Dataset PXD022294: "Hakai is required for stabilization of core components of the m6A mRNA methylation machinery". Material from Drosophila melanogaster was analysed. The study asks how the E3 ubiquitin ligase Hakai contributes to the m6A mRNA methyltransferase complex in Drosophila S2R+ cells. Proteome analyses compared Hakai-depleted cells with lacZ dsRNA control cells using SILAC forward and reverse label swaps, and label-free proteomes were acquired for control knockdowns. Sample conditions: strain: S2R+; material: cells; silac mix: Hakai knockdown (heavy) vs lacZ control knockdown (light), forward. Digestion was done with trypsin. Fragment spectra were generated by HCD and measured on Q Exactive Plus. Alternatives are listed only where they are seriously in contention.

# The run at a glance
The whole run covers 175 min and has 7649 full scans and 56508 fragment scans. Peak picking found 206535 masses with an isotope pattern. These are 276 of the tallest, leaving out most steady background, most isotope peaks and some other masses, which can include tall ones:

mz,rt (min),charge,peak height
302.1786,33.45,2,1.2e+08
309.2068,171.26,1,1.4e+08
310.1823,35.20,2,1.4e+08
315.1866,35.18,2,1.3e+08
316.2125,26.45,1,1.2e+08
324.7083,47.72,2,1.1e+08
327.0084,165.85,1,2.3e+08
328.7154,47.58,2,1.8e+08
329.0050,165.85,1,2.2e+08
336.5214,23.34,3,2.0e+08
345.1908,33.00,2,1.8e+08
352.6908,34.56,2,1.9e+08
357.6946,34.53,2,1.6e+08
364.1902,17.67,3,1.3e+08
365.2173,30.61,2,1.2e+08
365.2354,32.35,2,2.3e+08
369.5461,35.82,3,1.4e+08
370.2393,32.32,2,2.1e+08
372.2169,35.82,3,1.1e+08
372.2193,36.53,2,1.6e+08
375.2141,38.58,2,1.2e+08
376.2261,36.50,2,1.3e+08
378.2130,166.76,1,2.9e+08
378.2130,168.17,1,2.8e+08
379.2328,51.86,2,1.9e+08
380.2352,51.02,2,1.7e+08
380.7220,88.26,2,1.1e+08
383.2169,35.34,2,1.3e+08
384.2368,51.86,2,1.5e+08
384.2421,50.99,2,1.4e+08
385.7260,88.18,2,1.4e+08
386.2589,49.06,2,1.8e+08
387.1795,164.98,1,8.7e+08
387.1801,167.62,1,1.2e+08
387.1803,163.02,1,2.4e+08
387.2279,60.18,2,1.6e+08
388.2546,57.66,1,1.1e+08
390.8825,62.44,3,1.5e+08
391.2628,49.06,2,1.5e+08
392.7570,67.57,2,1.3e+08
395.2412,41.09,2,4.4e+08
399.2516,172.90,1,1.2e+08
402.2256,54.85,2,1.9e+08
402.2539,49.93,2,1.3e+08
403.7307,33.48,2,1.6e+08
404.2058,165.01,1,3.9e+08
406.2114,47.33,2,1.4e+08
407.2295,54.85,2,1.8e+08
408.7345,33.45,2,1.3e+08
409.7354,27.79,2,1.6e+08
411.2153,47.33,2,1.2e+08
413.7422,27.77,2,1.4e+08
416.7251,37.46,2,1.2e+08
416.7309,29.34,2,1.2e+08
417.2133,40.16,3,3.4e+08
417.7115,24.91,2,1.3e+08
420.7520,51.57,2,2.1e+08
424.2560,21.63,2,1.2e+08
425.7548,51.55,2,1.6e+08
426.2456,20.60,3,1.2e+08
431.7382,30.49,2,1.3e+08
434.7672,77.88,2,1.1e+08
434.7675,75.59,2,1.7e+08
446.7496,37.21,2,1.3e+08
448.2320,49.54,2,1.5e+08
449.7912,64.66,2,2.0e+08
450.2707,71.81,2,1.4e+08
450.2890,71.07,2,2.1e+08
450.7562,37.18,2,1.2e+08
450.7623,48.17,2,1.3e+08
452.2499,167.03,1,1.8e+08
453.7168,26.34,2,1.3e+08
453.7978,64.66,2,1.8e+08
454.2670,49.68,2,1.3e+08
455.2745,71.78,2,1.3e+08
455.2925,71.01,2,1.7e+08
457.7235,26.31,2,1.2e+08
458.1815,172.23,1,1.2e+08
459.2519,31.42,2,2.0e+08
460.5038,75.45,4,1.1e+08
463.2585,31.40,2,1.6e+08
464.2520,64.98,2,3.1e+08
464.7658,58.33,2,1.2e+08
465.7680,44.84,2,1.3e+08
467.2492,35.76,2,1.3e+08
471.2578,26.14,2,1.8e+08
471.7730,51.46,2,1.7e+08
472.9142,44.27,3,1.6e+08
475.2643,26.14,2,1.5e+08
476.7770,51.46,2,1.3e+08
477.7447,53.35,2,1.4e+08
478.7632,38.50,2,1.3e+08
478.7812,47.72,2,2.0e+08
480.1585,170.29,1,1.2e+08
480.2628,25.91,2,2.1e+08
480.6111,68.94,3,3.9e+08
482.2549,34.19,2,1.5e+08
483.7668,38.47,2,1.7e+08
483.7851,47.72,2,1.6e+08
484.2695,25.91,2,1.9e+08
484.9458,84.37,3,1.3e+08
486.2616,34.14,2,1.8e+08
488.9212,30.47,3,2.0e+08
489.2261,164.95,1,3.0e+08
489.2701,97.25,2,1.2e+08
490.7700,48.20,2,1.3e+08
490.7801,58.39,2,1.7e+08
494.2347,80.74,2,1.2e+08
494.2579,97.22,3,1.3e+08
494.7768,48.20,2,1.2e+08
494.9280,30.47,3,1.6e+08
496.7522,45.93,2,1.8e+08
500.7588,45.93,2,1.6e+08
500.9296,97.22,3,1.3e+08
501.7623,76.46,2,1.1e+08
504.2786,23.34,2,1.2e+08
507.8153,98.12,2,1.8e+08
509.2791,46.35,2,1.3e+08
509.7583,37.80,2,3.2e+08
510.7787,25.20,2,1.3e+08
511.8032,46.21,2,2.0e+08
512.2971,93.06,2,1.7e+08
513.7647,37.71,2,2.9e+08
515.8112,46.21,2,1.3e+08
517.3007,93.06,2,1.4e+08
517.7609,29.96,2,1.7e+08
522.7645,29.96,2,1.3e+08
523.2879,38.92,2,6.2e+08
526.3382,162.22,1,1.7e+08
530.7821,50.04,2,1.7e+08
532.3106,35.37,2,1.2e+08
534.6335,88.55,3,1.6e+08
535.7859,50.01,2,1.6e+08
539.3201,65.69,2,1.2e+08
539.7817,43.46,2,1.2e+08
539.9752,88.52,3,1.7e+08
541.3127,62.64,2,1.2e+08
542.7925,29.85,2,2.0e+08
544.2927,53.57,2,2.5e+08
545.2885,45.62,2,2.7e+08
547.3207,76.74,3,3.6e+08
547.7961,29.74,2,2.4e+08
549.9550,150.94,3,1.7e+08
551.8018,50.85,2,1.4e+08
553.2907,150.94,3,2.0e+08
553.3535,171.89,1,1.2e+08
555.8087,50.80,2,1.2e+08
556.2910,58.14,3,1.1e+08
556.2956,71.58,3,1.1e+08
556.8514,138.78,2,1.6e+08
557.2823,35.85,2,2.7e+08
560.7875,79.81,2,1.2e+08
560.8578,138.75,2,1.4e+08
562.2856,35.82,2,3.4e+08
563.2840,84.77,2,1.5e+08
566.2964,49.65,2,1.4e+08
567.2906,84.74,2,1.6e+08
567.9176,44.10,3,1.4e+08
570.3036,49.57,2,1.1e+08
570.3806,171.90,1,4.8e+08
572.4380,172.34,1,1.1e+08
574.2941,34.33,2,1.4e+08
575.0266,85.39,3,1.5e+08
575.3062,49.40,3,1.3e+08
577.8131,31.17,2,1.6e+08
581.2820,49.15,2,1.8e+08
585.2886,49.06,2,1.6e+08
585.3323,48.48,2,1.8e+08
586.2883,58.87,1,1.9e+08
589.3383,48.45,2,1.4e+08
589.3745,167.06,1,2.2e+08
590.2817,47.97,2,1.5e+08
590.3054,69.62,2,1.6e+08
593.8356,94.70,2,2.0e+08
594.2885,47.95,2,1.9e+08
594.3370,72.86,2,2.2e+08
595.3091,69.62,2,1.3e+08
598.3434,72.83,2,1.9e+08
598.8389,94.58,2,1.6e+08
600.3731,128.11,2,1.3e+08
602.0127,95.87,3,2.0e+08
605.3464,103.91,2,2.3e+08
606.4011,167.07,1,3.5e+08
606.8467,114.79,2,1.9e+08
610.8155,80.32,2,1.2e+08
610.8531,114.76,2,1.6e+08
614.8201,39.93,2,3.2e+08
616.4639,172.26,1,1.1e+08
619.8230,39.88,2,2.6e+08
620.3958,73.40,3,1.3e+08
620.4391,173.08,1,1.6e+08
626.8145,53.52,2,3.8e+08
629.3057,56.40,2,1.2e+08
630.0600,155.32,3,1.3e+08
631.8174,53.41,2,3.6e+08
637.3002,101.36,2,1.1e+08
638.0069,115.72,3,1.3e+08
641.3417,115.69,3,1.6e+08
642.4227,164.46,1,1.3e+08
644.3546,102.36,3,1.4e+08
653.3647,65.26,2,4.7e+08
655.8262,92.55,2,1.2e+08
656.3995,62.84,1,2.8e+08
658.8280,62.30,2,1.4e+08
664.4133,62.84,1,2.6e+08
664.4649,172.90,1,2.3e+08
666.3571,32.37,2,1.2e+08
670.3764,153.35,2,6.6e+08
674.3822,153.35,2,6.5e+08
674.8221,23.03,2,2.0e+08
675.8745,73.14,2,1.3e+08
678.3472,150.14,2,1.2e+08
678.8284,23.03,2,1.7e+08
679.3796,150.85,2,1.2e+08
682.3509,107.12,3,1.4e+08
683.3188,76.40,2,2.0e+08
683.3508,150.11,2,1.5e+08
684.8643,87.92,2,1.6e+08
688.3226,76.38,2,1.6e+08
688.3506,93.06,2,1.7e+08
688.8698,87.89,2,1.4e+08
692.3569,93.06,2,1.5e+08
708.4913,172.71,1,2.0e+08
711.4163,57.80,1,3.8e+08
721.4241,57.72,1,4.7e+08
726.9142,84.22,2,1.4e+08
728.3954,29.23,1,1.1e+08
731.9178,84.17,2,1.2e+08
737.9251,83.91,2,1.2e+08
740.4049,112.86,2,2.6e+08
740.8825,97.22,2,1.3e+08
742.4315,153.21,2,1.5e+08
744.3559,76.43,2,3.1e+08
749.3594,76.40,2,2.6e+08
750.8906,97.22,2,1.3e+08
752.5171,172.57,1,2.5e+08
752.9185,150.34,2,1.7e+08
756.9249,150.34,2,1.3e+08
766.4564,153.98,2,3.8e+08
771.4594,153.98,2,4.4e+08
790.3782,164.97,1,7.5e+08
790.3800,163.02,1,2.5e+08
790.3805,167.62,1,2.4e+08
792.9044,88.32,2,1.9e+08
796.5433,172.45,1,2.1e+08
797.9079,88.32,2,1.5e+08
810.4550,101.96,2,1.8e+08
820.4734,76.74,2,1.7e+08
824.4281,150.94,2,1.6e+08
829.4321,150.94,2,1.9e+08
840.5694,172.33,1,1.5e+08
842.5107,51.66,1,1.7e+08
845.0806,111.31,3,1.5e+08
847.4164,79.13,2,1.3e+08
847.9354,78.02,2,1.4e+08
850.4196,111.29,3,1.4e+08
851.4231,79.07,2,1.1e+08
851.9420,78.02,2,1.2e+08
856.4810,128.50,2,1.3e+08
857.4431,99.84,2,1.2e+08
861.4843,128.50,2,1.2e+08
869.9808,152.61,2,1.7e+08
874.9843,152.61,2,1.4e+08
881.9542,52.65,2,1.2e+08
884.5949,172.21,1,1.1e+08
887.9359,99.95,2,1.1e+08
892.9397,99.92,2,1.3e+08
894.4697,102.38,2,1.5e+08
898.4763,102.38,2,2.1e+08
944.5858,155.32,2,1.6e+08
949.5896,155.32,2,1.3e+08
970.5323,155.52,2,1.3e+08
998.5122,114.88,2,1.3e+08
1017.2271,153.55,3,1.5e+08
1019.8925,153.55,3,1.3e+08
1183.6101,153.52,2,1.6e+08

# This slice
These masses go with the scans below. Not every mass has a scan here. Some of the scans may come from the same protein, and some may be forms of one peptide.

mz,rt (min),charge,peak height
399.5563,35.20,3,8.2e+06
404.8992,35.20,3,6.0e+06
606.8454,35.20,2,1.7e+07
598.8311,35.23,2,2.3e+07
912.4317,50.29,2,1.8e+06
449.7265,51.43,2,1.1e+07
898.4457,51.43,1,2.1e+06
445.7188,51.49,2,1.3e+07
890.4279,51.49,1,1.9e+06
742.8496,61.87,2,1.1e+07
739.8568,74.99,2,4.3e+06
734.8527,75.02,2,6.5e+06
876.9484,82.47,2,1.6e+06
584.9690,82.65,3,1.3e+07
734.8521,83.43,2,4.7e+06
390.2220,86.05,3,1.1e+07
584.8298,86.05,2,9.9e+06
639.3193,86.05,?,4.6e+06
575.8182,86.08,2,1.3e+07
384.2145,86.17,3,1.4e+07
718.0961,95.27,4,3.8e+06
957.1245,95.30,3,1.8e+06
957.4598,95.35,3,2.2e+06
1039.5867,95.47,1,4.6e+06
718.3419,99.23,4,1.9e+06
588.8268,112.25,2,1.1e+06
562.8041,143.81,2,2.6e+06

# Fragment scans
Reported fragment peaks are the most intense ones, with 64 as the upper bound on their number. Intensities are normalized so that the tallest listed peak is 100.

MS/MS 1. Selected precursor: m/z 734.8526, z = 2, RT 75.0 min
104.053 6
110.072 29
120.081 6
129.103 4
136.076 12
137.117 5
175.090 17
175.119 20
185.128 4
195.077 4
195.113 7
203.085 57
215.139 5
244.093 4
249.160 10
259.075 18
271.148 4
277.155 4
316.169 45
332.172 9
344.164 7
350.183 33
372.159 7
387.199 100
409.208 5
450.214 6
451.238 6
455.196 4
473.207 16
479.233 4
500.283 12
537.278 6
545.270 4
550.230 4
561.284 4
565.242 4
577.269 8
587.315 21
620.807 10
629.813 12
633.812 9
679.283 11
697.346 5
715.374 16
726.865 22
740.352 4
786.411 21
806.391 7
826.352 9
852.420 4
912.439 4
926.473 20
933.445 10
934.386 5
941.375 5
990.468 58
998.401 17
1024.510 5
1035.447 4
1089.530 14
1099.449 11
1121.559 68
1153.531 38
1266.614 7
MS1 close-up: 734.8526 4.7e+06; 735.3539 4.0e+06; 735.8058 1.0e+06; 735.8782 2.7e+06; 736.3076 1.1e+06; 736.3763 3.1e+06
Proposed peptides:
- MALYGM[Oxidation]AQSIPDR, secure
From: Sphingosine-1-phosphate lyase (Sply, Q9V7Y2)
Labelled peaks: {"175.12": "y1", "387.20": "y3", "500.28": "y4", "587.32": "y5", "715.37": "y6", "786.41": "y7", "933.45": "y8", "990.47": "y9", "1153.53": "y10", "577.27": "y10++", "1266.61": "y11", "633.81": "y11++", "203.09": "b2", "316.17": "b3", "479.23": "b4", "926.47": "y9-CH4SO", "1089.53": "y10-CH4SO", "545.27": "y10-CH4SO++", "175.09": "a2", "451.24": "a4", "185.13": "internal AL", "249.16": "internal LY-CO", "277.16": "internal LY", "104.05": "imm M", "136.08": "imm Y"}

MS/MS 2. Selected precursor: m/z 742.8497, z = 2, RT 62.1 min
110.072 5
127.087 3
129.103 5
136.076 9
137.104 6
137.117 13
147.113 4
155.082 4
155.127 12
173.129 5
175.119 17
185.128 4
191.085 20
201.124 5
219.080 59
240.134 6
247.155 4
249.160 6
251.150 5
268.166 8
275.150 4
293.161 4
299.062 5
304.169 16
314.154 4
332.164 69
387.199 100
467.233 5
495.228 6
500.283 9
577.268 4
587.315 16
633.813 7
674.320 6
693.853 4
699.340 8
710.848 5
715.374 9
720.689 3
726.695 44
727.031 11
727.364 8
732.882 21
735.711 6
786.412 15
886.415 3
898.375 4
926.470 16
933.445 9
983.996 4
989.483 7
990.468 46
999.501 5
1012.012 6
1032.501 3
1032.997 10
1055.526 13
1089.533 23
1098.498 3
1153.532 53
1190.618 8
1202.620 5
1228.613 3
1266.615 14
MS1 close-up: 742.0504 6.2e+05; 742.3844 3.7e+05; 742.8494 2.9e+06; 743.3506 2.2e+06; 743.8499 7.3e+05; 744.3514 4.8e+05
Relative to scan 1, this peptide measures about 15.99 Da heavier. Shared peaks include that scan's y6, y7, y8, y9, y10, y10++, y11 and y11++. Shifted by that mass: that scan's b2 to 219.08, b3 to 332.16, b4 to 495.23.
Proposed peptides:
- M[Oxidation]ALYGM[Oxidation]AQSIPDR, secure
From: Sphingosine-1-phosphate lyase (Sply, Q9V7Y2)
Labelled peaks: {"175.12": "y1", "387.20": "y3", "500.28": "y4", "587.32": "y5", "715.37": "y6", "786.41": "y7", "933.45": "y8", "990.47": "y9", "1153.53": "y10", "577.27": "y10++", "1266.62": "y11", "633.81": "y11++", "219.08": "b2", "332.16": "b3", "495.23": "b4", "898.38": "b8", "1098.50": "b10", "926.47": "y9-CH4SO", "1089.53": "y10-CH4SO", "1202.62": "y11-CH4SO", "155.08": "b2-CH4SO", "268.17": "b3-CH4SO", "314.15": "b3-H2O", "191.09": "a2", "304.17": "a3", "467.23": "a4", "710.85": "parent-CH4SO++", "173.13": "internal SI-CO", "185.13": "internal AL", "201.12": "internal SI", "136.08": "imm Y"}

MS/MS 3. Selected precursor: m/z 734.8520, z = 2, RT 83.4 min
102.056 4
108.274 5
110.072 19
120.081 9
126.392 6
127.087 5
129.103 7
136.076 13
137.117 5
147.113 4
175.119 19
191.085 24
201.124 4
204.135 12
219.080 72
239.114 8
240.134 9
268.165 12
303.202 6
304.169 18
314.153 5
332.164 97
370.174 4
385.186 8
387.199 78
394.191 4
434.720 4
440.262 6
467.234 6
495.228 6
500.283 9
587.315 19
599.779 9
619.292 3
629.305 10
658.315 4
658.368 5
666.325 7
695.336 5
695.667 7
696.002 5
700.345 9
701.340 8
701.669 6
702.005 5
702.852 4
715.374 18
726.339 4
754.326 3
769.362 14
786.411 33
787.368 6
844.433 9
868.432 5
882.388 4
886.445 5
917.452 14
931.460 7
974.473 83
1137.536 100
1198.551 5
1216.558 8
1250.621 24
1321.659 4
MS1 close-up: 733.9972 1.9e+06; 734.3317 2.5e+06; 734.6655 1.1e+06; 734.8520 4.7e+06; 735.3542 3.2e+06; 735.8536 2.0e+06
Same precursor as scan 1, but 8 min later. A modification may sit on another residue here, which would move the fragments between the two sites. Recurring here: that scan's y1, y3, y4, y5, y6 and y7.
Proposed peptides:
- M[Oxidation]ALYGMAQSIPDR, secure
From: Sphingosine-1-phosphate lyase (Sply, Q9V7Y2)
Labelled peaks: {"175.12": "y1", "387.20": "y3", "500.28": "y4", "587.32": "y5", "715.37": "y6", "786.41": "y7", "917.45": "y8", "974.47": "y9", "1137.54": "y10", "1250.62": "y11", "1321.66": "y12", "219.08": "b2", "332.16": "b3", "495.23": "b4", "754.33": "b7", "882.39": "b8", "370.17": "y3-NH3", "268.17": "b3-CH4SO", "314.15": "b3-H2O", "619.29": "b6-CH4SO", "191.09": "a2", "304.17": "a3", "467.23": "a4", "702.85": "parent-CH4SO++", "726.34": "parent-NH3++", "201.12": "internal SI", "136.08": "imm Y"}

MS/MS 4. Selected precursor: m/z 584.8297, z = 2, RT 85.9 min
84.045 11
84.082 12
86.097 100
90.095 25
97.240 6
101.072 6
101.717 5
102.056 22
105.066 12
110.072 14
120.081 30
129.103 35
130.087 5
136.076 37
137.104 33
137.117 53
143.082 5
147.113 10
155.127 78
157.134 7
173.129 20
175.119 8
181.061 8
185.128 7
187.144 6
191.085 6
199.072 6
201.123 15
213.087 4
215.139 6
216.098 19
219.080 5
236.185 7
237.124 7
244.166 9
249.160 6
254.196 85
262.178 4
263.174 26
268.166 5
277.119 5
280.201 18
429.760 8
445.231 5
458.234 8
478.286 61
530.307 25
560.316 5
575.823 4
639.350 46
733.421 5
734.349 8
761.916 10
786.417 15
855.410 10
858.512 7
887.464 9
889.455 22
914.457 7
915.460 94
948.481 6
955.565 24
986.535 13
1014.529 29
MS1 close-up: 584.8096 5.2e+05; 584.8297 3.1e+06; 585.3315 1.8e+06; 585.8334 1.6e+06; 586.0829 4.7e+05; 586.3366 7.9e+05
Proposed peptides:
- LR[Label:13C(6)15N(4)]PFDFEVK[Label:13C(6)15N(2)], secure
From: Sphingosine-1-phosphate lyase (Sply, Q9V7Y2)
Labelled peaks: {"155.13": "y1", "254.20": "y2", "530.31": "y4", "889.46": "y7", "445.23": "y7++", "280.20": "b2", "639.35": "b5", "786.42": "b6", "915.46": "b7", "458.23": "b7++", "1014.53": "b8", "137.12": "y1-H2O", "236.19": "y2-H2O", "263.17": "b2-NH3", "887.46": "a7", "986.54": "a8", "575.82": "parent-H2O++", "277.12": "internal FE", "84.05": "imm E-H2O", "86.10": "imm L/I", "102.06": "imm E", "120.08": "imm F"}

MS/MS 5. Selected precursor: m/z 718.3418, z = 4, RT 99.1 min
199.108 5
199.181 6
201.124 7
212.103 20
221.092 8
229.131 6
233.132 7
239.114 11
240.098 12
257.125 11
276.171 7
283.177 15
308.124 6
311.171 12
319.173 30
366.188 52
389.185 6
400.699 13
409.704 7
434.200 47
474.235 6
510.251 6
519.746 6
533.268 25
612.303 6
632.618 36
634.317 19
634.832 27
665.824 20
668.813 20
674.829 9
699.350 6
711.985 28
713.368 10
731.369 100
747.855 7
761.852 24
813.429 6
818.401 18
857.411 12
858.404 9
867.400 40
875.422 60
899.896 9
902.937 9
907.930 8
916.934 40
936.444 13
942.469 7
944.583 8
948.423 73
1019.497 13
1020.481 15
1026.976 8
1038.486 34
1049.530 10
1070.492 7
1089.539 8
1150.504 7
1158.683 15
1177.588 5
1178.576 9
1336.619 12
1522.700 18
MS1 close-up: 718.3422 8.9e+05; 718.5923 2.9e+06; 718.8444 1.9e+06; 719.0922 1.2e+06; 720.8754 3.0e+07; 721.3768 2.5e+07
Proposed peptides:
- YKDHQFTVTTDWPGGVYGSPTVN[Deamidated]GSR, probable
From: Sphingosine-1-phosphate lyase (Sply, Q9V7Y2)
Labelled peaks: {"319.17": "y3", "434.20": "y4", "533.27": "y5", "634.32": "y6", "731.37": "y7", "366.19": "y7++", "818.40": "y8", "409.70": "y8++", "875.42": "y9", "1038.49": "y10", "519.75": "y10++", "674.83": "y14++", "1019.50": "b8", "510.25": "b8++", "1336.62": "b11", "668.81": "b11++", "1522.70": "b12", "761.85": "b12++", "867.40": "b15++", "916.93": "b16++", "1026.98": "b18++", "1070.49": "b19++", "400.70": "y8-H2O++", "857.41": "y9-H2O", "858.40": "y9-NH3", "1020.48": "y10-H2O", "665.82": "y14-H2O++", "389.19": "b3-H2O", "907.93": "b16-H2O++", "199.11": "internal PT", "201.12": "internal TV", "212.10": "internal PGG", "221.09": "internal YG", "308.12": "internal YGS", "311.17": "internal PGGV", "474.24": "internal PGGVY"}

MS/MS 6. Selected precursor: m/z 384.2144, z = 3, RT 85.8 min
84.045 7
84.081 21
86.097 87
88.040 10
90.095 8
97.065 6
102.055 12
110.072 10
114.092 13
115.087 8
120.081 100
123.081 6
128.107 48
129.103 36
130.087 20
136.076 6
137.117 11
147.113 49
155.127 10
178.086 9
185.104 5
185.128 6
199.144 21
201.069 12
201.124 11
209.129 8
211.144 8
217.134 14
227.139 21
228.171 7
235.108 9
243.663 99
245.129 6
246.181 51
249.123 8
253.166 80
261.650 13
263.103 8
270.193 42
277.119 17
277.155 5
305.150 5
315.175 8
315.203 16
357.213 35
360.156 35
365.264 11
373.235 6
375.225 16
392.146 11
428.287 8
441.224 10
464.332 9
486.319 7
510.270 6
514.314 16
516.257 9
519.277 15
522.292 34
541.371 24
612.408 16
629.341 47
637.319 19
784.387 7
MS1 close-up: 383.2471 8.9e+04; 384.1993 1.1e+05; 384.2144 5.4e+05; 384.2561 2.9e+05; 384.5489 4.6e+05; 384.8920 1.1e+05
Proposed peptides:
- LRPFDFEVK, secure
From: Sphingosine-1-phosphate lyase (Sply, Q9V7Y2)
Labelled peaks: {"147.11": "y1", "246.18": "y2", "375.23": "y3", "522.29": "y4", "261.65": "y4++", "637.32": "y5", "784.39": "y6", "441.22": "y7++", "519.28": "y8++", "270.19": "b2", "514.31": "b4", "629.34": "b5", "315.18": "b5++", "129.10": "y1-H2O", "130.09": "y1-NH3", "228.17": "y2-H2O", "357.21": "y3-H2O", "510.27": "y8-H2O++", "253.17": "b2-NH3", "486.32": "a4", "217.13": "internal PF-CO", "235.11": "internal FD-CO", "245.13": "internal PF", "249.12": "internal FE-CO", "263.10": "internal FD", "277.12": "internal FE", "360.16": "internal PFD", "392.15": "internal DFE", "516.26": "internal RPFD", "84.05": "imm E-H2O", "84.08": "imm K-NH3", "86.10": "imm L/I", "88.04": "imm D", "102.06": "imm E", "120.08": "imm F"}

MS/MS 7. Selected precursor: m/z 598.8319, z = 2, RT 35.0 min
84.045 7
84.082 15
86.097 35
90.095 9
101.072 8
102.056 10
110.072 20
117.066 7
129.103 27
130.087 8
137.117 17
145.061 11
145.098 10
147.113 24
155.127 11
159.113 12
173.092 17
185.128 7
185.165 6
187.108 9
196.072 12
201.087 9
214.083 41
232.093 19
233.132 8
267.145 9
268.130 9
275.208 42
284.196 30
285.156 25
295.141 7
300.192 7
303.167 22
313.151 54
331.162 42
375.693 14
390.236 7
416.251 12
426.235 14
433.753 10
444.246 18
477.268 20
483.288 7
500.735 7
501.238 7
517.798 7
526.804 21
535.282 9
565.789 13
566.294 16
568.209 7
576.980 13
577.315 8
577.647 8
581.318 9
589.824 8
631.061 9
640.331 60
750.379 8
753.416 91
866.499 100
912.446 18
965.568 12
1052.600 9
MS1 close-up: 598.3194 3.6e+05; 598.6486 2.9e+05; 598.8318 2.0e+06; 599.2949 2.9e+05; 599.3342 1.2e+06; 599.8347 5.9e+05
Proposed peptides:
- GSSVILYSDKK, secure
From: Sphingosine-1-phosphate lyase (Sply, Q9V7Y2)
Labelled peaks: {"147.11": "y1", "275.21": "y2", "390.24": "y3", "477.27": "y4", "640.33": "y5", "753.42": "y6", "866.50": "y7", "433.75": "y7++", "965.57": "y8", "483.29": "y8++", "1052.60": "y9", "526.80": "y9++", "145.06": "b2", "232.09": "b3", "331.16": "b4", "444.25": "b5", "129.10": "y1-H2O", "130.09": "y1-NH3", "517.80": "y9-H2O++", "214.08": "b3-H2O", "313.15": "b4-H2O", "426.24": "b5-H2O", "117.07": "a2", "303.17": "a4", "416.25": "a5", "589.82": "parent-H2O++", "159.11": "internal SV-CO", "187.11": "internal SV", "300.19": "internal SVI", "84.08": "imm K-NH3", "86.10": "imm L/I"}

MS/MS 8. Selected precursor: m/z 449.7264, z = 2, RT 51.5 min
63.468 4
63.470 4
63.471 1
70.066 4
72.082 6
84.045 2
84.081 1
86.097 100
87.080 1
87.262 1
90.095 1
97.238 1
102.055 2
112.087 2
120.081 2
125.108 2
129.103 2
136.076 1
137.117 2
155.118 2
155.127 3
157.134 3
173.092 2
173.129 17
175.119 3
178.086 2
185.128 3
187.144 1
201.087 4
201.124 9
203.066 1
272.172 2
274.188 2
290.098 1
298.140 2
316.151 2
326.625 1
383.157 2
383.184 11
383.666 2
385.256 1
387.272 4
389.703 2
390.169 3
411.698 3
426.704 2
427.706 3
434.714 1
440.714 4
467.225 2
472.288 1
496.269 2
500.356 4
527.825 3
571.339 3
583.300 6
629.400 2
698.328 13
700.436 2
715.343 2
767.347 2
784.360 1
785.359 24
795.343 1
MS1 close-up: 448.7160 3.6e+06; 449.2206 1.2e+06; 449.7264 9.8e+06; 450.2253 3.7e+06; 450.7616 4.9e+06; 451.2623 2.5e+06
Proposed peptides:
- LSDSLC[Nethylmaleimide]K[Label:13C(6)15N(2)], secure
From: Sphingosine-1-phosphate lyase (Sply, Q9V7Y2)
Labelled peaks: {"155.13": "y1", "383.18": "y2", "496.27": "y3", "583.30": "y4", "698.33": "y5", "785.36": "y6", "201.12": "b2", "316.15": "b3", "137.12": "y1-H2O", "767.35": "y6-H2O", "298.14": "b3-H2O", "173.13": "a2", "203.07": "internal SD", "290.10": "internal SDS", "86.10": "imm L/I"}

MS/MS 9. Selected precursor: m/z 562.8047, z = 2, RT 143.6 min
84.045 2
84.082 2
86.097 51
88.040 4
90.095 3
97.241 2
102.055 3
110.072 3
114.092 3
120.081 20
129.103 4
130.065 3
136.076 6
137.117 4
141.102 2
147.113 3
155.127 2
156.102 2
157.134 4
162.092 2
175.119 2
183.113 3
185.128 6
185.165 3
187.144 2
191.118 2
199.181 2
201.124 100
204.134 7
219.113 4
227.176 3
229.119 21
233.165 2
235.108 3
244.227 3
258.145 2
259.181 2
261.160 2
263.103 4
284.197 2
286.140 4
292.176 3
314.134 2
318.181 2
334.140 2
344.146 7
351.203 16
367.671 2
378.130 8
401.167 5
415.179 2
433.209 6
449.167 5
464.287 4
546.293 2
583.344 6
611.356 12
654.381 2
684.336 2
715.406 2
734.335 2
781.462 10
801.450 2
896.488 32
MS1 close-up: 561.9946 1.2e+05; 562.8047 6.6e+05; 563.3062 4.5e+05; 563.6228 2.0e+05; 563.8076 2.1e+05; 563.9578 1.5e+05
Proposed peptides:
- DIDGIFIFGK, secure
From: Sphingosine-1-phosphate lyase (Sply, Q9V7Y2)
Labelled peaks: {"147.11": "y1", "204.13": "y2", "351.20": "y3", "464.29": "y4", "611.36": "y5", "781.46": "y7", "896.49": "y8", "229.12": "b2", "344.15": "b3", "401.17": "b4", "129.10": "y1-H2O", "88.04": "a1", "201.12": "a2", "233.17": "internal IF-CO", "261.16": "internal IF", "286.14": "internal IDG", "318.18": "internal GIF", "433.21": "internal DGIF", "84.08": "imm K-NH3", "86.10": "imm L/I", "120.08": "imm F"}

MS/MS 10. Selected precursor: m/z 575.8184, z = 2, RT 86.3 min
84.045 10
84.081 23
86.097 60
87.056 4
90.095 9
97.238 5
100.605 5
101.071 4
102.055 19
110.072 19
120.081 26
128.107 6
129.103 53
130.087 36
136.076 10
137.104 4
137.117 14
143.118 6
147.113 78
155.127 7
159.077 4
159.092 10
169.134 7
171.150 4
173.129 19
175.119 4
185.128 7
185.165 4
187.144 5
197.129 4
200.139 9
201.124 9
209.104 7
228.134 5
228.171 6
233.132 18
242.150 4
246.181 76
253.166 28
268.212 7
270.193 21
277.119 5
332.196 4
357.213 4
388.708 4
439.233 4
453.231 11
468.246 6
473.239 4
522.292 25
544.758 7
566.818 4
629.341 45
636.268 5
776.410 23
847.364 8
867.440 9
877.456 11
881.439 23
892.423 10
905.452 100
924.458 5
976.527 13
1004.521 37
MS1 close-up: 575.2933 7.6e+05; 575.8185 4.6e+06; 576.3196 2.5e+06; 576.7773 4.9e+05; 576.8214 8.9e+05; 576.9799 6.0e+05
Same neutral mass as scan 6, in a different charge state. The peaks in common include that scan's b2, b5, y1, y2 and y4.
Proposed peptides:
- LRPFDFEVK, secure
From: Sphingosine-1-phosphate lyase (Sply, Q9V7Y2)
Labelled peaks: {"147.11": "y1", "246.18": "y2", "522.29": "y4", "881.44": "y7", "270.19": "b2", "629.34": "b5", "776.41": "b6", "388.71": "b6++", "905.45": "b7", "453.23": "b7++", "1004.52": "b8", "129.10": "y1-H2O", "130.09": "y1-NH3", "228.17": "y2-H2O", "357.21": "y3-H2O", "253.17": "b2-NH3", "877.46": "a7", "976.53": "a8", "277.12": "internal FE", "636.27": "internal PFDFE", "84.05": "imm E-H2O", "84.08": "imm K-NH3", "86.10": "imm L/I", "102.06": "imm E", "120.08": "imm F"}

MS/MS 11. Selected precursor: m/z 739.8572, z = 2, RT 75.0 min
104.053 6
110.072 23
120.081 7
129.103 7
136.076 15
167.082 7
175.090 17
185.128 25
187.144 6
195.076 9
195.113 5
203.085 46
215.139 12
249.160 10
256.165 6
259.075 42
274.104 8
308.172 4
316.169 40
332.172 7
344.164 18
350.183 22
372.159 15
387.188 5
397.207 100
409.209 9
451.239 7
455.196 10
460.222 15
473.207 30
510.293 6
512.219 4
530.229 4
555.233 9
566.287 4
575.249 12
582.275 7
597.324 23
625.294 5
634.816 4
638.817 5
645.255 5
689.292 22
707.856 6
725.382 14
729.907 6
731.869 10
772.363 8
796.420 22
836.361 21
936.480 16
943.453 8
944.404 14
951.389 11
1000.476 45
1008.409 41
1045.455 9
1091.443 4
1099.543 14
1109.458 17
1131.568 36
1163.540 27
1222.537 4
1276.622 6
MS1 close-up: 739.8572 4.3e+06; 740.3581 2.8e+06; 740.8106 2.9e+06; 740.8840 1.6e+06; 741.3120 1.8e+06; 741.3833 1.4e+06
Compared with scan 1, this peptide measures about 10.01 Da heavier. The peaks in common include scan 1's b2 and b3. Shifted by that mass: scan 1's y1 to 185.13, y3 to 397.21, y4 to 510.29, y5 to 597.32, y6 to 725.38.
Proposed peptides:
- MALYGM[Oxidation]AQSIPDR[Label:13C(6)15N(4)], secure
From: Sphingosine-1-phosphate lyase (Sply, Q9V7Y2)
Labelled peaks: {"185.13": "y1", "397.21": "y3", "510.29": "y4", "597.32": "y5", "725.38": "y6", "796.42": "y7", "943.45": "y8", "1000.48": "y9", "1163.54": "y10", "582.28": "y10++", "1276.62": "y11", "638.82": "y11++", "203.09": "b2", "316.17": "b3", "936.48": "y9-CH4SO", "1099.54": "y10-CH4SO", "175.09": "a2", "707.86": "parent-CH4SO++", "104.05": "imm M", "136.08": "imm Y"}

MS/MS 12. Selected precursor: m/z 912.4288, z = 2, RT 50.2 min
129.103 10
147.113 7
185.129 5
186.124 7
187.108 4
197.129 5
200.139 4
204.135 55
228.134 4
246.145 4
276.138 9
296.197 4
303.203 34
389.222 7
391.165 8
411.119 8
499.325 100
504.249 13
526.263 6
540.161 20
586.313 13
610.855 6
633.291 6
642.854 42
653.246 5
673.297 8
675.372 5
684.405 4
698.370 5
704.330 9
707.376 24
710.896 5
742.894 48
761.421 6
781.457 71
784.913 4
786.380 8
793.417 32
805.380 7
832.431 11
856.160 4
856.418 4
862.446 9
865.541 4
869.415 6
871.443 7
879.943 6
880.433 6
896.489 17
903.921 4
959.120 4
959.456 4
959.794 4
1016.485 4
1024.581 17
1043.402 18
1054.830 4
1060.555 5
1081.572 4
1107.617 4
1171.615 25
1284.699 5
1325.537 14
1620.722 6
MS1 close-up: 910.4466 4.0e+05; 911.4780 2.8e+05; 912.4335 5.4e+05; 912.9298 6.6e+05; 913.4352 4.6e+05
Proposed peptides:
- SC[Trioxidation]TAEIM[Oxidation]KDPGQPVVGK, probable
From: Sphingosine-1-phosphate lyase (Sply, Q9V7Y2)
Labelled peaks: {"147.11": "y1", "204.14": "y2", "303.20": "y3", "499.33": "y5", "684.41": "y7", "781.46": "y8", "896.49": "y9", "1024.58": "y10", "1171.62": "y11", "586.31": "y11++", "1284.70": "y12", "642.85": "y12++", "707.38": "y13++", "742.89": "y14++", "793.42": "y15++", "411.12": "b4", "540.16": "b5", "653.25": "b6", "1043.40": "b9", "1325.54": "b12", "1620.72": "b15", "129.10": "y1-H2O", "186.12": "y2-H2O", "187.11": "y2-NH3", "1107.62": "y11-CH4SO", "610.86": "y12-CH4SO++", "675.37": "y13-CH4SO++", "698.37": "y13-H2O++", "710.90": "y14-CH4SO++", "761.42": "y15-CH4SO++", "880.43": "parent-CH4SO++", "903.92": "parent-NH3++", "197.13": "internal PV", "276.14": "internal M[Oxidation]K", "296.20": "internal PVV", "389.22": "internal IM[Oxidation]K", "391.17": "internal M[Oxidation]KD", "504.25": "internal IM[Oxidation]KD"}

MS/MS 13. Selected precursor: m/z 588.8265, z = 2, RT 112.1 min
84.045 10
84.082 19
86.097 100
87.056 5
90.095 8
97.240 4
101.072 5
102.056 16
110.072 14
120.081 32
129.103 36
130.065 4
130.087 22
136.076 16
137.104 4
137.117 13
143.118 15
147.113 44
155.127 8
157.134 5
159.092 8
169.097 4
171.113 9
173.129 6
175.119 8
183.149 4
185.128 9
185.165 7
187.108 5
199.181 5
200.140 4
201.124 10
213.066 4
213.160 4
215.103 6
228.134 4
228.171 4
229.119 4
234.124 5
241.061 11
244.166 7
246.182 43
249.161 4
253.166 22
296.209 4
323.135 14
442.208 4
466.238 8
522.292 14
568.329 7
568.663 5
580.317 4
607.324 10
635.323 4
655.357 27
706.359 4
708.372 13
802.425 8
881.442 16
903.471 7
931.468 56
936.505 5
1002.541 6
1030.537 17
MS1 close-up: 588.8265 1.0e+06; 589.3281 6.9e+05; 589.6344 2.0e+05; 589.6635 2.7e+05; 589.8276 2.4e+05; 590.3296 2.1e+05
Relative to scan 10, this peptide measures about 26.02 Da heavier. Recurring here: scan 10's y1, y2, y4 and y7. Shifted by that mass, divided by the ion's charge: that scan's b2 to 296.21, b5 to 655.36, b6 to 802.43, b7 to 931.47, b7++ to 466.24.
Proposed peptides:
- [Delta:H(2)C(2)]-LRPFDFEVK, favoured
From: Sphingosine-1-phosphate lyase (Sply, Q9V7Y2), if the peptide is right
Labelled peaks: {"147.11": "y1", "246.18": "y2", "522.29": "y4", "881.44": "y7", "296.21": "b2", "655.36": "b5", "802.43": "b6", "931.47": "b7", "466.24": "b7++", "1030.54": "b8", "129.10": "y1-H2O", "130.09": "y1-NH3", "228.17": "y2-H2O", "903.47": "a7", "1002.54": "a8", "580.32": "parent-NH3++", "201.12": "internal EV-CO", "229.12": "internal EV", "84.05": "imm E-H2O", "84.08": "imm K-NH3", "86.10": "imm L/I", "102.06": "imm E", "120.08": "imm F"}

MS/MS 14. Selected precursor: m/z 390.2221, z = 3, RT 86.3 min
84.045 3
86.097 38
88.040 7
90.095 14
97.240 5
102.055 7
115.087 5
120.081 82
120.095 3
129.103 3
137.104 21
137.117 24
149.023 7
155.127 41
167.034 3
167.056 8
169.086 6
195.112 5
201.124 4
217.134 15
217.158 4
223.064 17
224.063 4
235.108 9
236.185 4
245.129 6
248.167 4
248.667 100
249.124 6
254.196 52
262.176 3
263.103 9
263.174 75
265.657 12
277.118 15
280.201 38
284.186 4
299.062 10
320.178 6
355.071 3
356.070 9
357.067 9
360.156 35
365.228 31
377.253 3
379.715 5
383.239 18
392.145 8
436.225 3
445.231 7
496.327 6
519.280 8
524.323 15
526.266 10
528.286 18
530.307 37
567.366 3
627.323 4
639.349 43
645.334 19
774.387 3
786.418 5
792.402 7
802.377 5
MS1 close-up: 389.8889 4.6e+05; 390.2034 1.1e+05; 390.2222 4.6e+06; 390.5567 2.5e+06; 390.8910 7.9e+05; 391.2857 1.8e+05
The same neutral mass as scan 4, at another charge and at about the same time. The peaks in common include scan 4's b2, b5, b6, y1, y2, y4 and y7++.
Proposed peptides:
- LR[Label:13C(6)15N(4)]PFDFEVK[Label:13C(6)15N(2)], secure
From: Sphingosine-1-phosphate lyase (Sply, Q9V7Y2)
Labelled peaks: {"155.13": "y1", "254.20": "y2", "383.24": "y3", "530.31": "y4", "265.66": "y4++", "645.33": "y5", "792.40": "y6", "445.23": "y7++", "528.29": "y8++", "280.20": "b2", "377.25": "b3", "524.32": "b4", "639.35": "b5", "320.18": "b5++", "786.42": "b6", "137.12": "y1-H2O", "236.19": "y2-H2O", "365.23": "y3-H2O", "627.32": "y5-H2O", "774.39": "y6-H2O", "436.23": "y7-H2O++", "519.28": "y8-H2O++", "263.17": "b2-NH3", "496.33": "a4", "217.13": "internal PF-CO", "235.11": "internal FD-CO", "245.13": "internal PF", "249.12": "internal FE-CO", "263.10": "internal FD", "277.12": "internal FE", "360.16": "internal PFD", "392.15": "internal DFE", "526.27": "internal R[Label:13C(6)15N(4)]PFD", "84.05": "imm E-H2O", "86.10": "imm L/I", "88.04": "imm D", "102.06": "imm E", "120.08": "imm F"}

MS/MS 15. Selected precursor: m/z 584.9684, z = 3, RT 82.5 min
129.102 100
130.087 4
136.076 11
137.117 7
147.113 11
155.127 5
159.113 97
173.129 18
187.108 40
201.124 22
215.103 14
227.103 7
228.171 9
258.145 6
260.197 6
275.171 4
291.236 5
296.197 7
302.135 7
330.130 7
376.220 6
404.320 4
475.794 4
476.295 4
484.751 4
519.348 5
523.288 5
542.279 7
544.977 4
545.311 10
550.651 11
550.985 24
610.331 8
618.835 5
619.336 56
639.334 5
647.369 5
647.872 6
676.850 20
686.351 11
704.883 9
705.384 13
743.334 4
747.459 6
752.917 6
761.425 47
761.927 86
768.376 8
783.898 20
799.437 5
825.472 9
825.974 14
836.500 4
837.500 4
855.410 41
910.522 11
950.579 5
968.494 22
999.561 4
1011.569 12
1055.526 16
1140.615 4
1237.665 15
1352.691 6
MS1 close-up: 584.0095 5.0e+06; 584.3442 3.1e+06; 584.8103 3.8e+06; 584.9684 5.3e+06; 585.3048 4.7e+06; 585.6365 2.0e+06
Proposed peptides:
- SVDVDPETYEVDIK[Label:13C(6)15N(2)]K[Label:13C(6)15N(2)], secure
From: Sphingosine-1-phosphate lyase (Sply, Q9V7Y2)
Labelled peaks: {"155.13": "y1", "291.24": "y2", "404.32": "y3", "519.35": "y4", "747.46": "y6", "910.52": "y7", "1011.57": "y8", "1140.62": "y9", "1237.67": "y10", "619.34": "y10++", "1352.69": "y11", "676.85": "y11++", "783.90": "y13++", "187.11": "b2", "302.14": "b3", "137.12": "y1-H2O", "610.33": "y10-H2O++", "159.11": "a2", "330.13": "internal DVD", "136.08": "imm Y"}

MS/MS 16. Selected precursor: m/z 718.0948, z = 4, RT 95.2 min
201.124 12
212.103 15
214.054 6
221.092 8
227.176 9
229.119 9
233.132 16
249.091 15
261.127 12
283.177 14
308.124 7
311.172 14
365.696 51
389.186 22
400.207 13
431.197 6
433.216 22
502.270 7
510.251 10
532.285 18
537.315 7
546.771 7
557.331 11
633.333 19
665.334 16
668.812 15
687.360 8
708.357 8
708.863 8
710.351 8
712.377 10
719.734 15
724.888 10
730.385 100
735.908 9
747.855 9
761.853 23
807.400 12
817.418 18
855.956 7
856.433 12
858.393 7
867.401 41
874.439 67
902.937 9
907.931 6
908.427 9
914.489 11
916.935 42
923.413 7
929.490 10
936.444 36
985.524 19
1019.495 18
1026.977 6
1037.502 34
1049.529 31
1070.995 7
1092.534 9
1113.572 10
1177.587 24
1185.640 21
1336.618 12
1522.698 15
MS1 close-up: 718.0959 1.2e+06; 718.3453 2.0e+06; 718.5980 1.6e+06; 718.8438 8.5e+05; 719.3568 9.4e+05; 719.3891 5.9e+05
Compared with scan 5, the neutral mass is about 0.99 Da lighter. Recurring here: that scan's b8++, b11, b11++, b12, b12++, b15++, b16++ and b18++. Moved by the same mass, divided by the ion's charge: scan 5's y4 to 433.22, y5 to 532.29, y6 to 633.33, y7 to 730.39, y7++ to 365.70.
Proposed peptides:
- YKDHQFTVTTDWPGGVYGSPTVNGSR, probable
From: Sphingosine-1-phosphate lyase (Sply, Q9V7Y2)
Labelled peaks: {"433.22": "y4", "532.29": "y5", "633.33": "y6", "730.39": "y7", "365.70": "y7++", "817.42": "y8", "874.44": "y9", "1037.50": "y10", "1019.50": "b8", "510.25": "b8++", "1336.62": "b11", "668.81": "b11++", "1522.70": "b12", "761.85": "b12++", "867.40": "b15++", "916.94": "b16++", "1026.98": "b18++", "712.38": "y7-H2O", "400.21": "y8-H2O++", "856.43": "y9-H2O", "665.33": "y14-H2O++", "389.19": "b3-H2O", "858.39": "b15-H2O++", "907.93": "b16-H2O++", "908.43": "b16-NH3++", "201.12": "internal TV", "212.10": "internal PGG", "221.09": "internal YG", "308.12": "internal YGS", "311.17": "internal PGGV"}

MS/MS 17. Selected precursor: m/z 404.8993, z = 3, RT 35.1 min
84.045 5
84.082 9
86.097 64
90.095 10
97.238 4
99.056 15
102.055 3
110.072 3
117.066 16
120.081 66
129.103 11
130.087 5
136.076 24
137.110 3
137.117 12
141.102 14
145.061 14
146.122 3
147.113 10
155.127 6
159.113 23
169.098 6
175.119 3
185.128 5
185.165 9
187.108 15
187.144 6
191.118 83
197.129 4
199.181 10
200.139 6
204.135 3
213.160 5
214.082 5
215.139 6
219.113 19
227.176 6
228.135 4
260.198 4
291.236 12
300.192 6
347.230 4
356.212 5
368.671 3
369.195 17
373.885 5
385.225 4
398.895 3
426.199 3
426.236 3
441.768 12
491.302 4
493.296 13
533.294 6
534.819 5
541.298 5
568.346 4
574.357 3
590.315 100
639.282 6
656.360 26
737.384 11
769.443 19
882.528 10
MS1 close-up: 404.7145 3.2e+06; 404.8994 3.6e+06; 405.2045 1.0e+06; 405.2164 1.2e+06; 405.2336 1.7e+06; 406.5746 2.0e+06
Relative to scan 7, the neutral mass is about 16.03 Da heavier. Recurring here: scan 7's b2. Moved by the same mass: that scan's y2 to 291.24, y4 to 493.30, y5 to 656.36, y6 to 769.44, y7 to 882.53.
Proposed peptides:
- GSSVILYSDK[Label:13C(6)15N(2)]K[Label:13C(6)15N(2)], secure
From: Sphingosine-1-phosphate lyase (Sply, Q9V7Y2)
Labelled peaks: {"155.13": "y1", "291.24": "y2", "146.12": "y2++", "493.30": "y4", "656.36": "y5", "769.44": "y6", "385.23": "y6++", "882.53": "y7", "441.77": "y7++", "491.30": "y8++", "534.82": "y9++", "145.06": "b2", "137.12": "y1-H2O", "214.08": "b3-H2O", "426.24": "b5-H2O", "117.07": "a2", "398.90": "parent-H2O+++", "300.19": "internal SVI", "86.10": "imm L/I", "136.08": "imm Y"}

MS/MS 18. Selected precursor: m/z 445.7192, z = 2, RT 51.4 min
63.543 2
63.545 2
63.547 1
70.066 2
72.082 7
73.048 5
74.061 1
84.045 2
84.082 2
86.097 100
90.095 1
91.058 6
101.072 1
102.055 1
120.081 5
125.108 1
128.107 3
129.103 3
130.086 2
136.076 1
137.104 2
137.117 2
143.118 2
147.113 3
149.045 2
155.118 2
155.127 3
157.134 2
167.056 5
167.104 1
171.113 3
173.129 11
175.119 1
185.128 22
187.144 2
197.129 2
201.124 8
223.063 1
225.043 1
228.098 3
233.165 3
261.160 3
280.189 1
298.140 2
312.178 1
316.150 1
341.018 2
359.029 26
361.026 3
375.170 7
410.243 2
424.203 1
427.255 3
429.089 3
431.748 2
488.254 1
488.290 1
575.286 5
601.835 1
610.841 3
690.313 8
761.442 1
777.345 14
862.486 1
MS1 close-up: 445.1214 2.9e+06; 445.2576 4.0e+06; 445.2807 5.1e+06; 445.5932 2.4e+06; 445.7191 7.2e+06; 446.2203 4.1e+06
Relative to scan 8, the neutral mass is about 8.01 Da lighter. The peaks in common include that scan's b2 and b3. Moved by the same mass: scan 8's y1 to 147.11, y2 to 375.17, y3 to 488.25, y4 to 575.29, y5 to 690.31.
Proposed peptides:
- LSDSLC[Nethylmaleimide]K, secure
From: Sphingosine-1-phosphate lyase (Sply, Q9V7Y2)
Labelled peaks: {"147.11": "y1", "375.17": "y2", "488.25": "y3", "575.29": "y4", "690.31": "y5", "777.35": "y6", "201.12": "b2", "316.15": "b3", "129.10": "y1-H2O", "130.09": "y1-NH3", "298.14": "b3-H2O", "173.13": "a2", "84.08": "imm K-NH3", "86.10": "imm L/I"}

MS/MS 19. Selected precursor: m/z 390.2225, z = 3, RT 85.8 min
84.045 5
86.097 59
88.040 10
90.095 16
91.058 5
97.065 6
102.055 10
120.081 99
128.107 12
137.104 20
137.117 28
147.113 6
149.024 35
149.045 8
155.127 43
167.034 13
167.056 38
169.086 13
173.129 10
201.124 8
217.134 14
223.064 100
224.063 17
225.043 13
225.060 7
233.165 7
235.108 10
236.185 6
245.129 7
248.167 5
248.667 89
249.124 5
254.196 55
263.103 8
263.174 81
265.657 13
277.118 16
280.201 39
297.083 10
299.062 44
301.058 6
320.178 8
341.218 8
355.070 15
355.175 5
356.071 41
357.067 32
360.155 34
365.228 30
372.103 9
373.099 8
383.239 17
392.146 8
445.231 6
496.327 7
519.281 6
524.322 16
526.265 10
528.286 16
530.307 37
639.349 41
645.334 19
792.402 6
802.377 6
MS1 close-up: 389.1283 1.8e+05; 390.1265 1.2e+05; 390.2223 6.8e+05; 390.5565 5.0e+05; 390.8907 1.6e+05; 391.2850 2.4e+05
Same neutral mass as scan 4, in a different charge state and at about the same time. The peaks in common include that scan's b2, b5, y1, y2, y4 and y7++.
Proposed peptides:
- LR[Label:13C(6)15N(4)]PFDFEVK[Label:13C(6)15N(2)], secure
From: Sphingosine-1-phosphate lyase (Sply, Q9V7Y2)
Labelled peaks: {"155.13": "y1", "254.20": "y2", "383.24": "y3", "530.31": "y4", "265.66": "y4++", "645.33": "y5", "792.40": "y6", "445.23": "y7++", "528.29": "y8++", "280.20": "b2", "524.32": "b4", "639.35": "b5", "320.18": "b5++", "137.12": "y1-H2O", "236.19": "y2-H2O", "365.23": "y3-H2O", "519.28": "y8-H2O++", "263.17": "b2-NH3", "496.33": "a4", "217.13": "internal PF-CO", "235.11": "internal FD-CO", "245.13": "internal PF", "249.12": "internal FE-CO", "263.10": "internal FD", "277.12": "internal FE", "360.16": "internal PFD", "392.15": "internal DFE", "526.27": "internal R[Label:13C(6)15N(4)]PFD", "84.05": "imm E-H2O", "86.10": "imm L/I", "88.04": "imm D", "102.06": "imm E", "120.08": "imm F"}

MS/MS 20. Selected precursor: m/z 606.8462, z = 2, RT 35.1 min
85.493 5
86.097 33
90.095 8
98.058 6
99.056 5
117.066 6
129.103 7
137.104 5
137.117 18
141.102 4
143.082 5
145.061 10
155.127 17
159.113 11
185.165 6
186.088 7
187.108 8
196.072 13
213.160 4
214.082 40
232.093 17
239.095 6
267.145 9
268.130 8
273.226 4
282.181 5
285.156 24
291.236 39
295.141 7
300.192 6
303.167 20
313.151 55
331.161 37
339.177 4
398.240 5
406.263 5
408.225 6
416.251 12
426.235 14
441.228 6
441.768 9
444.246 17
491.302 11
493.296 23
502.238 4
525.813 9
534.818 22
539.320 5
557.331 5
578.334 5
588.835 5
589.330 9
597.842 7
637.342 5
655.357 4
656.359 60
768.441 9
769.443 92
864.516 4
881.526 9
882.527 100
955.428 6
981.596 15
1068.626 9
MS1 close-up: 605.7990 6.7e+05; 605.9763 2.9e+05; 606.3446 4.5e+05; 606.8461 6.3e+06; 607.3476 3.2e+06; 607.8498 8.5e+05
The same neutral mass as scan 17, in a different charge state and at about the same time. Shared peaks include that scan's y2, y4, y5, y6, y7, y7++, y8++ and y9++.
Proposed peptides:
- GSSVILYSDK[Label:13C(6)15N(2)]K[Label:13C(6)15N(2)], secure
From: Sphingosine-1-phosphate lyase (Sply, Q9V7Y2)
Labelled peaks: {"155.13": "y1", "291.24": "y2", "406.26": "y3", "493.30": "y4", "656.36": "y5", "769.44": "y6", "882.53": "y7", "441.77": "y7++", "981.60": "y8", "491.30": "y8++", "1068.63": "y9", "534.82": "y9++", "578.33": "y10++", "145.06": "b2", "232.09": "b3", "331.16": "b4", "444.25": "b5", "557.33": "b6", "137.12": "y1-H2O", "273.23": "y2-H2O", "864.52": "y7-H2O", "525.81": "y9-H2O++", "214.08": "b3-H2O", "313.15": "b4-H2O", "426.24": "b5-H2O", "539.32": "b6-H2O", "117.07": "a2", "303.17": "a4", "416.25": "a5", "597.84": "parent-H2O++", "159.11": "internal SV-CO", "185.17": "internal VI-CO", "187.11": "internal SV", "213.16": "internal VI", "282.18": "internal SVI-H2O", "300.19": "internal SVI", "339.18": "internal SDK[Label:13C(6)15N(2)]", "502.24": "internal YSDK[Label:13C(6)15N(2)]", "86.10": "imm L/I"}

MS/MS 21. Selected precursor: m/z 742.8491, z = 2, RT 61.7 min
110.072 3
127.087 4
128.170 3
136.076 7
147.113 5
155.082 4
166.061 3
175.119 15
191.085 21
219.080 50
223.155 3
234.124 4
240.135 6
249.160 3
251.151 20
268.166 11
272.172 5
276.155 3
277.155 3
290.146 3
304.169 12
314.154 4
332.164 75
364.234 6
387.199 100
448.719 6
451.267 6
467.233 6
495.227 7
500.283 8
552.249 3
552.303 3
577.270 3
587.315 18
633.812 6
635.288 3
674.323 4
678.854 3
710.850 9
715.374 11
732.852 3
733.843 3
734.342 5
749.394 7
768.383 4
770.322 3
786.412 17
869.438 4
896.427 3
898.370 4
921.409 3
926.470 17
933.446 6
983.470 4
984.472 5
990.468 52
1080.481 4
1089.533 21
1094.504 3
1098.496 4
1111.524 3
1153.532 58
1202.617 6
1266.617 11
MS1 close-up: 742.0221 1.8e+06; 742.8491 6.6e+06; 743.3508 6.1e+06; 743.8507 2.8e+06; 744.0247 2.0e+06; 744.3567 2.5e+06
The same precursor as scan 2 and at about the same time. Recurring here: scan 2's y6, y7, y8, y9, y10, y10++, y11 and y11++.
Proposed peptides:
- M[Oxidation]ALYGM[Oxidation]AQSIPDR, secure
From: Sphingosine-1-phosphate lyase (Sply, Q9V7Y2)
Labelled peaks: {"175.12": "y1", "290.15": "y2", "387.20": "y3", "500.28": "y4", "587.32": "y5", "715.37": "y6", "786.41": "y7", "933.45": "y8", "990.47": "y9", "1153.53": "y10", "577.27": "y10++", "1266.62": "y11", "633.81": "y11++", "219.08": "b2", "332.16": "b3", "495.23": "b4", "552.25": "b5", "770.32": "b7", "1098.50": "b10", "926.47": "y9-CH4SO", "1089.53": "y10-CH4SO", "1202.62": "y11-CH4SO", "155.08": "b2-CH4SO", "268.17": "b3-CH4SO", "314.15": "b3-H2O", "635.29": "b6-CH4SO", "921.41": "b9-CH4SO", "1080.48": "b10-H2O", "191.09": "a2", "304.17": "a3", "467.23": "a4", "710.85": "parent-CH4SO++", "733.84": "parent-H2O++", "249.16": "internal LY-CO", "277.16": "internal LY", "136.08": "imm Y", "734.34": "parent-H2O++ iso1"}
Apparently also in the isolation window: LHISPSNM[Oxidation]TNQNTSEYLEK, 3+, precursor 741.35. Ions: y1 147.11, b2 251.15, y2 276.16, b3 364.23, b4 451.27, y4 552.30, b7 749.39, y6 768.38, b8 896.43, y8 983.47, b10 1111.52

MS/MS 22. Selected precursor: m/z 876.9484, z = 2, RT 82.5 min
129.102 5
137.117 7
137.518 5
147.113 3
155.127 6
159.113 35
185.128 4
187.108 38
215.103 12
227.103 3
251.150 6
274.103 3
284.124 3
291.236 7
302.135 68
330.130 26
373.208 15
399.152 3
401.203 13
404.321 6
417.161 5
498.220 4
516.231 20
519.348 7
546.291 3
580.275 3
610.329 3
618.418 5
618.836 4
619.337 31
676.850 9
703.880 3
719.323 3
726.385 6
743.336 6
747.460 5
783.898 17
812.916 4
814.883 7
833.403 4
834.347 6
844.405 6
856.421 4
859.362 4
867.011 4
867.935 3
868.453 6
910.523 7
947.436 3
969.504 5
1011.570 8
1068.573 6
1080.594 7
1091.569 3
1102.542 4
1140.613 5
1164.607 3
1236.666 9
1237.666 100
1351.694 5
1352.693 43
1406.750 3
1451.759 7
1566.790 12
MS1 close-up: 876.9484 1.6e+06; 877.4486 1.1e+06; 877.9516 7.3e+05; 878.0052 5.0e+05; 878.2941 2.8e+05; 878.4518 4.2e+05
Same neutral mass as scan 15, at another charge and at about the same time. The peaks in common include scan 15's y7, y8, y9, y10, y10++, y11, y11++ and y13++.
Proposed peptides:
- SVDVDPETYEVDIK[Label:13C(6)15N(2)]K[Label:13C(6)15N(2)], secure
From: Sphingosine-1-phosphate lyase (Sply, Q9V7Y2)
Labelled peaks: {"155.13": "y1", "291.24": "y2", "404.32": "y3", "519.35": "y4", "618.42": "y5", "747.46": "y6", "910.52": "y7", "1011.57": "y8", "1140.61": "y9", "1237.67": "y10", "619.34": "y10++", "1352.69": "y11", "676.85": "y11++", "1451.76": "y12", "726.39": "y12++", "1566.79": "y13", "783.90": "y13++", "187.11": "b2", "302.14": "b3", "401.20": "b4", "516.23": "b5", "137.12": "y1-H2O", "610.33": "y10-H2O++", "284.12": "b3-H2O", "498.22": "b5-H2O", "159.11": "a2", "373.21": "a4", "867.94": "parent-H2O++", "215.10": "internal VD", "227.10": "internal PE", "330.13": "internal DVD", "719.32": "internal PETYEV"}

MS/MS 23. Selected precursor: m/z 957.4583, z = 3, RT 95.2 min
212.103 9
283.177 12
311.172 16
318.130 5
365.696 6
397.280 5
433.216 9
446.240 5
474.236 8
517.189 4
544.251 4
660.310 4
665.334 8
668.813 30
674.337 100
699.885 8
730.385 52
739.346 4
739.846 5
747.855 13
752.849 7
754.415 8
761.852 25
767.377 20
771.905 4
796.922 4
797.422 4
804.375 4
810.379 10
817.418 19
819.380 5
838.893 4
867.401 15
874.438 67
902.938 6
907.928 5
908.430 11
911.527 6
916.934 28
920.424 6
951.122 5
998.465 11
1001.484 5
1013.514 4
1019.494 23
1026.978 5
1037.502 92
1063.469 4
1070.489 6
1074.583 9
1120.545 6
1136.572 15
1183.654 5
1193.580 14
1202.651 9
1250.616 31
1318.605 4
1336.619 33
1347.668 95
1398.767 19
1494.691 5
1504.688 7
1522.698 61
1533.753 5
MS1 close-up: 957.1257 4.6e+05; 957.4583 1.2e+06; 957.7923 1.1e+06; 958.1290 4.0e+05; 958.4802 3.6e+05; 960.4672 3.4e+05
Proposed peptides:
- YKDHQFTVTTDWPGGVYGSPTVNGSR with an M+1 precursor, secure
From: Sphingosine-1-phosphate lyase (Sply, Q9V7Y2)
Labelled peaks: {"433.22": "y4", "730.39": "y7", "365.70": "y7++", "817.42": "y8", "874.44": "y9", "1037.50": "y10", "1136.57": "y11", "1250.62": "y13", "1347.67": "y14", "674.34": "y14++", "1533.75": "y15", "767.38": "y15++", "544.25": "b4", "819.38": "b6", "920.42": "b7", "1019.49": "b8", "1120.55": "b9", "1336.62": "b11", "668.81": "b11++", "1522.70": "b12", "761.85": "b12++", "810.38": "b13++", "838.89": "b14++", "867.40": "b15++", "916.93": "b16++", "998.47": "b17++", "1026.98": "b18++", "1070.49": "b19++", "665.33": "y14-H2O++", "1001.48": "b8-H2O", "1318.61": "b11-H2O", "1504.69": "b12-H2O", "752.85": "b12-H2O++", "907.93": "b16-H2O++", "908.43": "b16-NH3++", "951.12": "parent-H2O+++", "212.10": "internal PGG", "311.17": "internal PGGV", "318.13": "internal TTD", "474.24": "internal PGGVY"}

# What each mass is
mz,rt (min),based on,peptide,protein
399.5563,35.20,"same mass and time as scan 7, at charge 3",GSSVILYSDKK,Sply
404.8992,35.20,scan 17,GSSVILYSDK[Label:13C(6)15N(2)]K[Label:13C(6)15N(2)],Sply
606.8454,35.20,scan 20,GSSVILYSDK[Label:13C(6)15N(2)]K[Label:13C(6)15N(2)],Sply
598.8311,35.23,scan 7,GSSVILYSDKK,Sply
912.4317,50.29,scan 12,SC[Trioxidation]TAEIM[Oxidation]KDPGQPVVGK,Sply
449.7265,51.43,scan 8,LSDSLC[Nethylmaleimide]K[Label:13C(6)15N(2)],Sply
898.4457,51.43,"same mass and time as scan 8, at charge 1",LSDSLC[Nethylmaleimide]K[Label:13C(6)15N(2)],Sply
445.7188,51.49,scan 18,LSDSLC[Nethylmaleimide]K,Sply
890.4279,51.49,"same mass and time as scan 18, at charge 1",LSDSLC[Nethylmaleimide]K,Sply
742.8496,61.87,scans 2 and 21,M[Oxidation]ALYGM[Oxidation]AQSIPDR,Sply
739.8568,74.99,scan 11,MALYGM[Oxidation]AQSIPDR[Label:13C(6)15N(4)],Sply
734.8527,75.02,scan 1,MALYGM[Oxidation]AQSIPDR,Sply
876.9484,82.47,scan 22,SVDVDPETYEVDIK[Label:13C(6)15N(2)]K[Label:13C(6)15N(2)],Sply
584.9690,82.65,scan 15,SVDVDPETYEVDIK[Label:13C(6)15N(2)]K[Label:13C(6)15N(2)],Sply
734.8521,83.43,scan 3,M[Oxidation]ALYGMAQSIPDR,Sply
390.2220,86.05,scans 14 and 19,LR[Label:13C(6)15N(4)]PFDFEVK[Label:13C(6)15N(2)],Sply
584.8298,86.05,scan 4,LR[Label:13C(6)15N(4)]PFDFEVK[Label:13C(6)15N(2)],Sply
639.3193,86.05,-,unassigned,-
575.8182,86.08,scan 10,LRPFDFEVK,Sply
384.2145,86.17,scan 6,LRPFDFEVK,Sply
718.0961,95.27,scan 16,YKDHQFTVTTDWPGGVYGSPTVNGSR,Sply
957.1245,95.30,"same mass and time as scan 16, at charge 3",YKDHQFTVTTDWPGGVYGSPTVNGSR,Sply
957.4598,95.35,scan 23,YKDHQFTVTTDWPGGVYGSPTVNGSR with an M+1 precursor,Sply
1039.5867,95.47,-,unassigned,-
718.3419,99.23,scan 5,YKDHQFTVTTDWPGGVYGSPTVN[Deamidated]GSR,Sply
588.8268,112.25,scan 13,[Delta:H(2)C(2)]-LRPFDFEVK (uncertain),"Sply, if the peptide is right"
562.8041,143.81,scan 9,DIDGIFIFGK,Sply

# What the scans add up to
- Scans 1, 2, 3, 4, 5, 6, 7, 8, 9, 10, 11, 12, 14, 15, 16, 17, 18, 19, 20, 21, 22 and 23: 8 peptides of Sphingosine-1-phosphate lyase (Sply, Q9V7Y2). These scans cover residues 247-261, 323-331, 349-385, 425-434, 452-458 and 495-524 of its 545 residues. Scan 13 may belong here too.